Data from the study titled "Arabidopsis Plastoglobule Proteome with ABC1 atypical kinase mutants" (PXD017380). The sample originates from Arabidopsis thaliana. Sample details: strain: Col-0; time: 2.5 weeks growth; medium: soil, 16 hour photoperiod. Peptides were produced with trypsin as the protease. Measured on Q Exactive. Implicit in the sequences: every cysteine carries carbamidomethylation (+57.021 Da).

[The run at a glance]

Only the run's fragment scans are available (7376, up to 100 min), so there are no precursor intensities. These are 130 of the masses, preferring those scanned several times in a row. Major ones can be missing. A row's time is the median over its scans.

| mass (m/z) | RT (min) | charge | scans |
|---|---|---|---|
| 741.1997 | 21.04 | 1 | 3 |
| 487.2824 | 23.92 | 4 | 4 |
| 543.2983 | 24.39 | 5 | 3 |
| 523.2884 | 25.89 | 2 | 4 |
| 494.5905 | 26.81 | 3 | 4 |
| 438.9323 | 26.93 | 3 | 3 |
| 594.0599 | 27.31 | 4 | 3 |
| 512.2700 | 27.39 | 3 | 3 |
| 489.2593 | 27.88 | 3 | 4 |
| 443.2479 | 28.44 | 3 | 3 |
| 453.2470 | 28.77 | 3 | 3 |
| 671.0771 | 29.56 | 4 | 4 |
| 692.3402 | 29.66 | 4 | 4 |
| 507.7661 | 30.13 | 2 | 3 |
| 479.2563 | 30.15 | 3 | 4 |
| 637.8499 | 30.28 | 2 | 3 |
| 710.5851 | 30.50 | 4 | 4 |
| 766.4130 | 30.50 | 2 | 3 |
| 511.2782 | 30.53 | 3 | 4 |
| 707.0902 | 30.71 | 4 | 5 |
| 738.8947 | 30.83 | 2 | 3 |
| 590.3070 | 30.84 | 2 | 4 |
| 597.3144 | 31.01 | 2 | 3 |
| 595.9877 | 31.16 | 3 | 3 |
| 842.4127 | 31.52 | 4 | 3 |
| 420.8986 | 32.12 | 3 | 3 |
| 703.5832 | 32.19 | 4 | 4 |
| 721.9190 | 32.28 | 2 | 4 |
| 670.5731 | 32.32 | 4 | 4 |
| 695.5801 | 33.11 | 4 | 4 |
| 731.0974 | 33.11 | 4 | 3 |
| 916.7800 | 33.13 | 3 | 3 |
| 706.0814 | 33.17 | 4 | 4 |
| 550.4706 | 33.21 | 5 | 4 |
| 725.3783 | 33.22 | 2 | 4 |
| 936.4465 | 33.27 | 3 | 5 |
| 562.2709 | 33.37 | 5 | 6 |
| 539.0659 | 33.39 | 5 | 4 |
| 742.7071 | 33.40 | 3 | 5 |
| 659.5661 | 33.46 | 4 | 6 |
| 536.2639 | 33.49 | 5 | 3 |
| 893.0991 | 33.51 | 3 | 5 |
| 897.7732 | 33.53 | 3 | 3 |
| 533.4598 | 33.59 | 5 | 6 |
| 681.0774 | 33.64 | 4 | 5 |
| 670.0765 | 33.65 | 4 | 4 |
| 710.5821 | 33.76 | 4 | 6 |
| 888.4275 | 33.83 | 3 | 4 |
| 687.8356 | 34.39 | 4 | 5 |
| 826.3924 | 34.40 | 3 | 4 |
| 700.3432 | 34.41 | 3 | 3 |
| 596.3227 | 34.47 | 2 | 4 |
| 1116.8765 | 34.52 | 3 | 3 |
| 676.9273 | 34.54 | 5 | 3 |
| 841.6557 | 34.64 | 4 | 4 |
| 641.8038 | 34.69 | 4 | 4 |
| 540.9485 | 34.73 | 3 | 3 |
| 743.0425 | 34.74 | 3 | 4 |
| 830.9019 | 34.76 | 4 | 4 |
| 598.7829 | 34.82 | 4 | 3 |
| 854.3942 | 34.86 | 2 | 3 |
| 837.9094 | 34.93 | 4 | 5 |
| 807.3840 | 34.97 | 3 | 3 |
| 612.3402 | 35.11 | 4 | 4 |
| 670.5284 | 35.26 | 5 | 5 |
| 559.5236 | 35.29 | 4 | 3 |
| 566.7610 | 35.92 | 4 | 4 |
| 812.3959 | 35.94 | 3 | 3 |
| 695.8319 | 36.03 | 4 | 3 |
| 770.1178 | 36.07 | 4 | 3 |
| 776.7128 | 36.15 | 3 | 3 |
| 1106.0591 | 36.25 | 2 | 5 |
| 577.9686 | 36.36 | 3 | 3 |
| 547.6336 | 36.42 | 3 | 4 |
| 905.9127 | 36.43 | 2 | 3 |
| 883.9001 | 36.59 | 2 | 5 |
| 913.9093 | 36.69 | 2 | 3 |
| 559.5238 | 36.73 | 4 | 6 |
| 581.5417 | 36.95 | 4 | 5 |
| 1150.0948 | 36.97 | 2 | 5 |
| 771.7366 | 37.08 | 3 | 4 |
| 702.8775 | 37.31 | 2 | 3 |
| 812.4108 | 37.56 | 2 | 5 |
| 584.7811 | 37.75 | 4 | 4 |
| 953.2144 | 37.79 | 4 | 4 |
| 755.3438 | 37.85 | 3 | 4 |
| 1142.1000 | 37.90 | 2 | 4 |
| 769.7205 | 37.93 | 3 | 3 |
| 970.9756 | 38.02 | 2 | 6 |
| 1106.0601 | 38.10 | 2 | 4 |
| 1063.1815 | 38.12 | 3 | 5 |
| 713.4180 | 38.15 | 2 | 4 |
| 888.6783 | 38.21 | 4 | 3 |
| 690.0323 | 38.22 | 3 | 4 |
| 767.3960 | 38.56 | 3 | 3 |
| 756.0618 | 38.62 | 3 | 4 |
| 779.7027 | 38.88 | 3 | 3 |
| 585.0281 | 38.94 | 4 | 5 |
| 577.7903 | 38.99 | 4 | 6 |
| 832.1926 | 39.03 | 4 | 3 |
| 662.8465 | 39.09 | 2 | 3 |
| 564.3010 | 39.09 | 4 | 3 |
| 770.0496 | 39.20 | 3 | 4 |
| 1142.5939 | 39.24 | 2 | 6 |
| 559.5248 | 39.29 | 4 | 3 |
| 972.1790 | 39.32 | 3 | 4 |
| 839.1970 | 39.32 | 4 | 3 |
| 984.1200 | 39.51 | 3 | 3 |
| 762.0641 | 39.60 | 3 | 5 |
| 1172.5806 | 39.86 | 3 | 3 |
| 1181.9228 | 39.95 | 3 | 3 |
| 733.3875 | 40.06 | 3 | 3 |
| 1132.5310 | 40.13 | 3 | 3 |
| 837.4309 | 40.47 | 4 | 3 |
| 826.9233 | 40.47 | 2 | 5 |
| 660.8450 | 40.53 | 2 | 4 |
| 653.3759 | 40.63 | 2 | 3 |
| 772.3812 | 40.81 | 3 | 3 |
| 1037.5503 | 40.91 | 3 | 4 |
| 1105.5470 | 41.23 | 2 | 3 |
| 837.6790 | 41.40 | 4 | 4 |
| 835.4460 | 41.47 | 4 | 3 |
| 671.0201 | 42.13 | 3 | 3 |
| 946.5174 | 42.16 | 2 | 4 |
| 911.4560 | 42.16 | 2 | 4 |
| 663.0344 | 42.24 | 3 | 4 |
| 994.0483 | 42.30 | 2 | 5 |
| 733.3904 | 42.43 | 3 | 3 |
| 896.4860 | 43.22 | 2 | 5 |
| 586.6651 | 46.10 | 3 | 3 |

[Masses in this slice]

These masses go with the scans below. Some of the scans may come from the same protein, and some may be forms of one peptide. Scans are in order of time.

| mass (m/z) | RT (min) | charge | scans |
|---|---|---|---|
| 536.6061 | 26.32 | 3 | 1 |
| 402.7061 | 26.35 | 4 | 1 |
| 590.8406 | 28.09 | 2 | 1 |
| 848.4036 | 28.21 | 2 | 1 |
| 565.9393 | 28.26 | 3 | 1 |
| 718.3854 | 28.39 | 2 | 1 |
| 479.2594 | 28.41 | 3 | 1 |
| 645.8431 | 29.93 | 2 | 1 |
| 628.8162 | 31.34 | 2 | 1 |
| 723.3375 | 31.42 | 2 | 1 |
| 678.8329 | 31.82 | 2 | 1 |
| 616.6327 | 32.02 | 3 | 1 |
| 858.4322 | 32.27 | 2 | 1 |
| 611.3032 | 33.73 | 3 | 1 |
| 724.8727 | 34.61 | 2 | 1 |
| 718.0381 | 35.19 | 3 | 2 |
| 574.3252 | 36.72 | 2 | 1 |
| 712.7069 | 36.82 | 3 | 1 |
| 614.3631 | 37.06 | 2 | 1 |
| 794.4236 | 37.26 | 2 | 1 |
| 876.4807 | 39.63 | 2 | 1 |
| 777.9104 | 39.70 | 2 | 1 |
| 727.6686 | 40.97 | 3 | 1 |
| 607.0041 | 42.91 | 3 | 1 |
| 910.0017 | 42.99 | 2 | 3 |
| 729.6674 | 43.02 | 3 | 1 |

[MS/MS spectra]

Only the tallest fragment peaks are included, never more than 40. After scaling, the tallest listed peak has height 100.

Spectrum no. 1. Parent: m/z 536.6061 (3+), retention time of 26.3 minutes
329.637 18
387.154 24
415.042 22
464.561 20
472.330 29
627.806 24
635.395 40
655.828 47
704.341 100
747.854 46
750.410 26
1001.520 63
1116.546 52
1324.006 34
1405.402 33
Assigned peaks:
  472.330 y4
  635.395 y5
  655.828 y11^2
  704.341 y12^2
  747.854 y13^2
  750.410 y6
  1001.520 y8
  1116.546 y9
Top hit: ISPGHDHNDYLLAR
Est. probability: 0.99

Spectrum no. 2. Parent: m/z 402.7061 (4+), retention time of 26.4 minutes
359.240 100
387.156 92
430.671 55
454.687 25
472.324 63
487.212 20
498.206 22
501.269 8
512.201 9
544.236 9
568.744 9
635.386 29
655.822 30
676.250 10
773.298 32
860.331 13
Same neutral mass as scan 1, at another charge and at about the same time. The peaks in common include scan 1's y4, y5 and y11^2.
Assigned peaks:
  359.240 y3
  472.324 y4
  487.212 b9^2
  501.269 y8^2
  568.744 b10^2
  635.386 y5
  655.822 y11^2
Top hit: ISPGHDHNDYLLAR
Est. probability: 0.90

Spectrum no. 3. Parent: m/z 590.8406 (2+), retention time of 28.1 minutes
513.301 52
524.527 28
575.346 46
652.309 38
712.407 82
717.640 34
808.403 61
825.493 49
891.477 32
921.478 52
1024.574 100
Assigned peaks:
  575.346 y5
  712.407 y6
  808.403 b8
  825.493 y7
Top hit: GVAQLHSDILK
Est. probability: 0.99

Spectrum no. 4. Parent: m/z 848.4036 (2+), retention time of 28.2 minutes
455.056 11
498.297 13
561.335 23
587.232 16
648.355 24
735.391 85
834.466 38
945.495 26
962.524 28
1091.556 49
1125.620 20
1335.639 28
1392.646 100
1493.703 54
Assigned peaks:
  561.335 y5
  587.232 b6-H2O
  648.355 y6
  735.391 y7
  834.466 y8
  945.495 y9-NH3
  962.524 y9
  1091.556 y10
  1335.639 y12
  1392.646 y13
  1493.703 y14
Top hit: TTTGDEEQVSSTLAEK
Est. probability: 0.99

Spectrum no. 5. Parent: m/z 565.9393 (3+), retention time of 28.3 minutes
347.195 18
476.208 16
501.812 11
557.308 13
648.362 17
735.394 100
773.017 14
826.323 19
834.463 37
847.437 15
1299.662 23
Same neutral mass as scan 4, at another charge and at about the same time. Recurring here: that scan's y6, y7 and y8.
Assigned peaks:
  347.195 y3
  648.362 y6
  735.394 y7
  834.463 y8
Top hit: TTTGDEEQVSSTLAEK
Est. probability: 0.90

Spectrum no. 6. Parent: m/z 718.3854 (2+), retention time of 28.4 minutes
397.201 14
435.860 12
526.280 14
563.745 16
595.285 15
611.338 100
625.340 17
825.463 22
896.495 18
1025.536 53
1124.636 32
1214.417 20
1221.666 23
Assigned peaks:
  526.280 y5
  611.338 y12^2
  625.340 y6
  825.463 y8
  896.495 y9
  1025.536 y10
  1221.666 y12
Top hit: DVPVEASIVGHNAK
Est. probability: 0.90

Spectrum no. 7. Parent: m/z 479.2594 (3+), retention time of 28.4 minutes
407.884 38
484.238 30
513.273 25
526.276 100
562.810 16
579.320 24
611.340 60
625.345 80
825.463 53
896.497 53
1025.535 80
Same neutral mass as scan 6, in a different charge state and at about the same time. Recurring here: that scan's y5, y6, y8, y9, y10 and y12^2.
Assigned peaks:
  513.273 y10^2
  526.276 y5
  562.810 y11^2
  611.340 y12^2
  625.345 y6
  825.463 y8
  896.497 y9
  1025.535 y10
Top hit: DVPVEASIVGHNAK
Est. probability: 0.99

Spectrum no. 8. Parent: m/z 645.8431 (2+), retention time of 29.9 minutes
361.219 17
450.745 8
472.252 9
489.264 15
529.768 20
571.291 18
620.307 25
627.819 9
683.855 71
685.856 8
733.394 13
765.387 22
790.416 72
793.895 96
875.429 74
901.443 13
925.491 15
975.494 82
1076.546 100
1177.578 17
Assigned peaks:
  489.264 y4
  529.768 y10-H2O^2
  620.307 y5
  733.394 y6
  790.416 y7
  901.443 y8-NH3
  975.494 y9
  1076.546 y10
  1177.578 y11
Top hit: LTTGQGLMQVDK
Est. probability: 0.99

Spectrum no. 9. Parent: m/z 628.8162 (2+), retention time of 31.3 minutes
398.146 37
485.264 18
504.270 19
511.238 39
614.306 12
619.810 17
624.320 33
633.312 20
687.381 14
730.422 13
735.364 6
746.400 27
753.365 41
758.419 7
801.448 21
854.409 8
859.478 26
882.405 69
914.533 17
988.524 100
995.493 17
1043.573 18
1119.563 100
Assigned peaks:
  398.146 b3
  485.264 internal-EIIE
  504.270 y4
  511.238 b4
  619.810 precursor-H2O^2
  624.320 b5
  633.312 y5
  735.364 b6-H2O
  746.400 y6
  753.365 b6
  854.409 a7
  859.478 y7
  882.405 b7
  988.524 y8
  995.493 b8
  1119.563 y9
Top hit: HMEIIEEIDK
Est. probability: 0.99

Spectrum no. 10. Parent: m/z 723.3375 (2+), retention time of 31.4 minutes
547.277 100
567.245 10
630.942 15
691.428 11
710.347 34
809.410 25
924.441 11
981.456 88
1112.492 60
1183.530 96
Assigned peaks:
  547.277 y5
  710.347 y6
  809.410 y7
  924.441 y8
  981.456 y9
  1112.492 y10
  1183.530 y11
Top hit: VYAMGDVYPESSK
Est. probability: 0.99

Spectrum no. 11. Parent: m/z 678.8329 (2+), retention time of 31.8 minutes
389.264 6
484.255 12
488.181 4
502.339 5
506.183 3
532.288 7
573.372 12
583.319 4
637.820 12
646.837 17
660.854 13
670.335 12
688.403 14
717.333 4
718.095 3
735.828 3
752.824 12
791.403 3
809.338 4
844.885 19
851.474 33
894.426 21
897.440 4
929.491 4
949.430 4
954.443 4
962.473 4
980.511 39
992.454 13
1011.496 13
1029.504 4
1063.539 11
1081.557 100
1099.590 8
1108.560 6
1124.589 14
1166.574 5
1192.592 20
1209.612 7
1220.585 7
Assigned peaks:
  488.181 b4-H2O
  502.339 y4
  506.183 b4
  573.372 y5
  688.403 y6
  851.474 y7
  980.511 y8
  1063.539 y9-H2O
  1081.557 y9
  1192.592 y10-NH3
  1209.612 y10
Top hit: M[Oxidation]QTEYDALITR
Est. probability: 0.99

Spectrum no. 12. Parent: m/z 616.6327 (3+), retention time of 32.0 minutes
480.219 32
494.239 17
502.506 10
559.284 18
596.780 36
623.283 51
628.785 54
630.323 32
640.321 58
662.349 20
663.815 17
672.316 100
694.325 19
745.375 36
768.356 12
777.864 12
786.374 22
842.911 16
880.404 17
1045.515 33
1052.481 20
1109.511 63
Assigned peaks:
  494.239 y4
  559.284 y5-CH4SO
  623.283 y5
  630.323 y6-CH4SO
  663.815 y12-NH3^2
  672.316 y12^2
  694.325 y6
  777.864 y14-NH3^2
  786.374 y14^2
  842.911 y15^2
  880.404 y7
  1045.515 y10-CH4SO
  1052.481 y9
  1109.511 y10
Top hit: YIEVPHGATWAEATM[Oxidation]R
Est. probability: 0.99

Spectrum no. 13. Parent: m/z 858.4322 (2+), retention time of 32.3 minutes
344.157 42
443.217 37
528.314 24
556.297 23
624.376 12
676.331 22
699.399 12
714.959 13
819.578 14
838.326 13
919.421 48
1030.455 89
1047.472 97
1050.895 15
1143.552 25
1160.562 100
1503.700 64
Assigned peaks:
  443.217 b4
  556.297 b5
  676.331 y6
  919.421 y8
  1030.455 y9-NH3
  1047.472 y9
  1160.562 y10
  1503.700 y13
Top hit: VLDDLIQNENETANK
Est. probability: 0.90

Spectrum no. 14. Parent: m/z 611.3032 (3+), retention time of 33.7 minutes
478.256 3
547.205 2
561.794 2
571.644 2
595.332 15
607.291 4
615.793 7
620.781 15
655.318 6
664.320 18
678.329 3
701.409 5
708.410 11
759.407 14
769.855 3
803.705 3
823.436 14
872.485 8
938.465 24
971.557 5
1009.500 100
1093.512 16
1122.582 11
Compared with scan 12, this peptide measures about 15.99 Da lighter. Shifted by that mass, divided by the ion's charge: scan 12's y5 to 607.291, y6 to 678.329, y10 to 1093.512, y12^2 to 664.320.
Assigned peaks:
  607.291 y5
  615.793 y11^2
  655.318 y12-H2O^2
  664.320 y12^2
  678.329 y6
  769.855 y14-NH3^2
  1093.512 y10
Top hit: YIEVPHGATWAEATMR
Est. probability: 0.90

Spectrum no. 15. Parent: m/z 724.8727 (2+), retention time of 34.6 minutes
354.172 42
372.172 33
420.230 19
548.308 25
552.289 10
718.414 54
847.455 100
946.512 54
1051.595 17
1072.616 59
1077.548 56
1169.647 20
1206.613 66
Assigned peaks:
  354.172 b3-H2O
  372.172 b3
  548.308 y5
  718.414 y7
  847.455 y8
  946.512 y9
  1077.548 y10
  1206.613 y11
Top hit: ELEMVEGIQSVSK
Est. probability: 0.99

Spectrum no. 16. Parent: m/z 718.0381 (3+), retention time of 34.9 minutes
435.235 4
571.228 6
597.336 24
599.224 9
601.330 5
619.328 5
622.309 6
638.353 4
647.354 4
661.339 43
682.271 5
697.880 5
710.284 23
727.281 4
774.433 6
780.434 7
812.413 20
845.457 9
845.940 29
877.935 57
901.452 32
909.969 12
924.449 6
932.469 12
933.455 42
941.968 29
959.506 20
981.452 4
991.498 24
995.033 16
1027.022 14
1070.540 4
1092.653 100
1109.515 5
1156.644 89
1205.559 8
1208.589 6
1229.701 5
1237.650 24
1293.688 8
Assigned peaks:
  435.235 y3
  597.336 y5-CH4SO
  638.353 y11-H2O^2
  647.354 y11^2
  661.339 y5
  697.880 y12^2
  812.413 y14^2
  845.457 y7
  845.940 y15-CH4SO^2
  877.935 y15^2
  909.969 y16-CH4SO^2
  933.455 y16-NH3^2
  941.968 y16^2
  959.506 y17-CH4SO^2
  991.498 y17^2
  1027.022 y18^2
  1156.644 y10
  1229.701 y11-CH4SO
  1293.688 y11
Top hit: VAVQMNDTHPTLAIPELM[Oxidation]R
Est. probability: 0.99

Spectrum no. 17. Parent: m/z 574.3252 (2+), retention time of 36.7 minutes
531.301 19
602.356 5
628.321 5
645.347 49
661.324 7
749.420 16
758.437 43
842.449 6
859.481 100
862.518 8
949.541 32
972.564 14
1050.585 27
Assigned peaks:
  602.356 y5
  661.324 b6
  749.420 y6
  862.518 y7
  949.541 y8
  1050.585 y9
Top hit: PTSLFDIQVK
Est. probability: 0.99

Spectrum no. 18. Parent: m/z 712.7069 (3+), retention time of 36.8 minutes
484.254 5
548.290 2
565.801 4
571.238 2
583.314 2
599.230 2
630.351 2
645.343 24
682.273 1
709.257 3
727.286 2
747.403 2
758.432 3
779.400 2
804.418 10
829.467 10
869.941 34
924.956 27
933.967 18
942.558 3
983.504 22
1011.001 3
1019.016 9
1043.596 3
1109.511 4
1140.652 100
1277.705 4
Compared with scan 16, the neutral mass is about 15.99 Da lighter. Moved by the same mass, divided by the ion's charge: that scan's y5 to 645.343, y7 to 829.467, y10 to 1140.652, y11 to 1277.705, y14^2 to 804.418.
Assigned peaks:
  548.290 y4
  630.351 y11-H2O^2
  645.343 y5
  747.403 y13^2
  758.432 y6
  804.418 y14^2
  829.467 y7
  869.941 y15^2
  924.956 y16-H2O^2
  933.967 y16^2
  942.558 y8
  983.504 y17^2
  1019.016 y18^2
  1043.596 y9
  1140.652 y10
  1277.705 y11
Top hit: VAVQMNDTHPTLAIPELMR
Est. probability: 0.99

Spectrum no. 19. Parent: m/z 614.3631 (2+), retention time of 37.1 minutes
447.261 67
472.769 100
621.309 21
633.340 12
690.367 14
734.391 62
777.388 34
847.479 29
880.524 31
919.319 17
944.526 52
Assigned peaks:
  472.769 y8^2
  621.309 y5
  734.391 y6
  847.479 y7
  944.526 y8
Top hit: LGLPILNVM[Oxidation]NK
Est. probability: 0.90

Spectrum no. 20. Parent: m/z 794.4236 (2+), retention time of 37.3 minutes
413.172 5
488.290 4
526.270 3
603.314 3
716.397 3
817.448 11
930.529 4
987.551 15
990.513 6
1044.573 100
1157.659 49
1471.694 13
Assigned peaks:
  488.290 y4
  526.270 b6-H2O
  603.314 y5
  716.397 y6
  817.448 y7
  930.529 y8
  987.551 y9
  1044.573 y10
  1157.659 y11
Top hit: GSASQIGGLTLDELAR
Est. probability: 0.99

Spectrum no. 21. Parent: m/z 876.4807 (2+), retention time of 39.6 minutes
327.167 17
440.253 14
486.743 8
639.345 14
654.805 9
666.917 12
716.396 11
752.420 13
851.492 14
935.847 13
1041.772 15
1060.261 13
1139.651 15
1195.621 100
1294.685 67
Assigned peaks:
  440.253 b5-H2O
  639.345 y5
  752.420 y6
  851.492 y7
  1195.621 y11
  1294.685 y12
Top hit: ISASVVGSAEVIEYISK
Est. probability: 0.90

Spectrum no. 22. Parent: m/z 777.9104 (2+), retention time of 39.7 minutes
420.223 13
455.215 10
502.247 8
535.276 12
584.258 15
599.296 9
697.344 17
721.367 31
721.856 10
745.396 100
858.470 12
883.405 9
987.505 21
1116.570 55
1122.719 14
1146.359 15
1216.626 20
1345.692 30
Assigned peaks:
  420.223 y3
  455.215 internal-PEVE
  584.258 internal-PEVEE
  697.344 b6
  721.367 y12^2
  745.396 y6
  858.470 y7
  987.505 y8
  1116.570 y9
Top hit: IPEVEEIPLDWSK
Est. probability: 0.99

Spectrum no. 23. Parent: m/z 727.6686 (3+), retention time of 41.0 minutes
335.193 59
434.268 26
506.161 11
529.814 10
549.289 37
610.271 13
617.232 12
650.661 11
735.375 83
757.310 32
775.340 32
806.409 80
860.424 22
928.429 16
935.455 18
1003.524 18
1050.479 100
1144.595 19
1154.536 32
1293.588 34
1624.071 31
Assigned peaks:
  335.193 y3
  434.268 y4
  549.289 y5
  610.271 y10-NH3^2
  735.375 y6
  757.310 b7-H2O
  775.340 b7
  806.409 y7
  928.429 b9-NH3
  935.455 y8
  1050.479 y9
  1293.588 y11
Top hit: LLM[Oxidation]DDNGLGWDEAWDVTSK
Est. probability: 0.99

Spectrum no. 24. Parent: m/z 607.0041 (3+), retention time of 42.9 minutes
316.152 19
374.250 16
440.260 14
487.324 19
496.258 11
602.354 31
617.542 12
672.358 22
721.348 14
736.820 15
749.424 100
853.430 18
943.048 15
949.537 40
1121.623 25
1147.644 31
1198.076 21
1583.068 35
Compared with scan 17, this peptide measures about 671.35 Da heavier. Shared peaks include scan 17's y5, y6 and y8.
Assigned peaks:
  316.152 internal-SID
  487.324 y4
  602.354 y5
  672.358 b7
  749.424 y6
  949.537 y8
  1147.644 y10
Top hit: VTGVSIDPTSLFDIQVK
Est. probability: 0.90

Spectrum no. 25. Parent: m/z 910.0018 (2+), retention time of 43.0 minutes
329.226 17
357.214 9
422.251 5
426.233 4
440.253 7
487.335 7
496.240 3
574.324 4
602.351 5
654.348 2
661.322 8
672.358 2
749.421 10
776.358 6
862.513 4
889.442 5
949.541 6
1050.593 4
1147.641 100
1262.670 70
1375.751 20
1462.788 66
The same neutral mass as scan 24, at another charge and at about the same time. Recurring here: that scan's b7, y5, y6, y8 and y10.
Assigned peaks:
  357.214 b4
  426.233 b5-H2O
  574.324 y10^2
  602.351 y5
  654.348 b7-H2O
  661.322 internal-PTSLFD
  672.358 b7
  749.421 y6
  862.513 y7
  949.541 y8
  1050.593 y9
  1147.641 y10
  1262.670 y11
  1375.751 y12
  1462.788 y13
Top hit: VTGVSIDPTSLFDIQVK
Est. probability: 0.99

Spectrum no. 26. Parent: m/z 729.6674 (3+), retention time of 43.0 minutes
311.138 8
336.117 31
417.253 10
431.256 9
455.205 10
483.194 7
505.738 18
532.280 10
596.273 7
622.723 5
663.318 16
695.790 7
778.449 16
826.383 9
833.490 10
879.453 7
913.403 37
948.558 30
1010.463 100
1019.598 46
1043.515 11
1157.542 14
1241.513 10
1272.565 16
Assigned peaks:
  336.117 b3
  417.253 y4
  483.194 b4
  505.738 y9^2
  532.280 y5
  596.273 b5
  663.318 y6
  826.383 y7
  913.403 y8
  1010.463 y9
  1157.542 y10
  1272.565 y11
Top hit: GDYFLVGYDFPSYMDAQAK
Est. probability: 0.99

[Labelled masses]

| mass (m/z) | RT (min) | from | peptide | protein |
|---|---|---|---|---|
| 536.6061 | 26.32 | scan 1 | ISPGHDHNDYLLAR | Valyl-tRNA synthetase (A0A7G2F850) |
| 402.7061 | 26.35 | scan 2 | ISPGHDHNDYLLAR | Valyl-tRNA synthetase (A0A7G2F850) |
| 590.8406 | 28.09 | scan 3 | GVAQLHSDILK | PHS2 |
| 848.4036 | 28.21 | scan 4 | TTTGDEEQVSSTLAEK | GLU2 |
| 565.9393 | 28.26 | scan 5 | TTTGDEEQVSSTLAEK | GLU2 |
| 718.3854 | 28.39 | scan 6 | DVPVEASIVGHNAK | GLU2 |
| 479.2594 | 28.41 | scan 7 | DVPVEASIVGHNAK | GLU2 |
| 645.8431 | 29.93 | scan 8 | LTTGQGLMQVDK | TPP2 |
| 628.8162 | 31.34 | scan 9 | HMEIIEEIDK | PHS2 |
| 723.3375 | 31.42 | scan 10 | VYAMGDVYPESSK | TPP2 |
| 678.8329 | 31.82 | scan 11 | M[Oxidation]QTEYDALITR | Valyl-tRNA synthetase (A0A7G2F850) |
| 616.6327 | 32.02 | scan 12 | YIEVPHGATWAEATM[Oxidation]R | TPP2 |
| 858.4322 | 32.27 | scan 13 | VLDDLIQNENETANK | TPP2 |
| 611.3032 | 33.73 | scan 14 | YIEVPHGATWAEATMR | TPP2 |
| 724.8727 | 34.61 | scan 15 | ELEMVEGIQSVSK | F13K23.5 |
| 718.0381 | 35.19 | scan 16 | VAVQMNDTHPTLAIPELM[Oxidation]R | PHS2 |
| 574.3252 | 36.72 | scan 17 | PTSLFDIQVK | PHS2 |
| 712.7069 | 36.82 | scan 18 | VAVQMNDTHPTLAIPELMR | PHS2 |
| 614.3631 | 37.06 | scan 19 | LGLPILNVM[Oxidation]NK | Valyl-tRNA synthetase (A0A7G2F850) |
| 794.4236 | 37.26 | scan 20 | GSASQIGGLTLDELAR | GLU2 |
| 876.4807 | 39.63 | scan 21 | ISASVVGSAEVIEYISK | Valyl-tRNA synthetase (A0A7G2F850) |
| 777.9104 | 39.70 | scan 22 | IPEVEEIPLDWSK | F13K23.5 |
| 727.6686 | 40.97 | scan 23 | LLM[Oxidation]DDNGLGWDEAWDVTSK | PHS2 |
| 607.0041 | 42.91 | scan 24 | VTGVSIDPTSLFDIQVK | PHS2 |
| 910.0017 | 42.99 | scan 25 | VTGVSIDPTSLFDIQVK | PHS2 |
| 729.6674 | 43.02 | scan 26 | GDYFLVGYDFPSYMDAQAK | PHS2 |

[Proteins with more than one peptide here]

- Scans 1, 2, 11, 19 and 21: 4 peptides of Valyl-tRNA synthetase (AT9943_LOCUS19329, A0A7G2F850). These scans cover residues 1126-1139, 1141-1151, 1623-1639 and 1703-1713 of its 2462 residues.
- Scans 3, 9, 16, 17, 18, 23, 24, 25 and 26: 7 peptides of Alpha-glucan phosphorylase 2, cytosolic (PHS2, Q9SD76). These scans cover residues 335-372, 401-410, 457-467, 556-572 and 776-794 of its 841 residues.
- Scans 4, 5, 6, 7 and 20: 3 peptides of Ferredoxin-dependent glutamate synthase 2, chloroplastic (GLU2, Q9T0P4). These scans cover residues 216-229, 860-875 and 1614-1629 of its 1629 residues.
- Scans 8, 10, 12, 13 and 14: 4 peptides of Tripeptidyl-peptidase 2 (TPP2, F4JVN6). These scans cover residues 606-617, 781-796, 987-999 and 1329-1343 of its 1380 residues.
- Scans 15 and 22: 2 peptides of F13K23.5 protein (F13K23.5, Q9LPW9). These scans cover residues 108-120 and 702-714 of its 775 residues.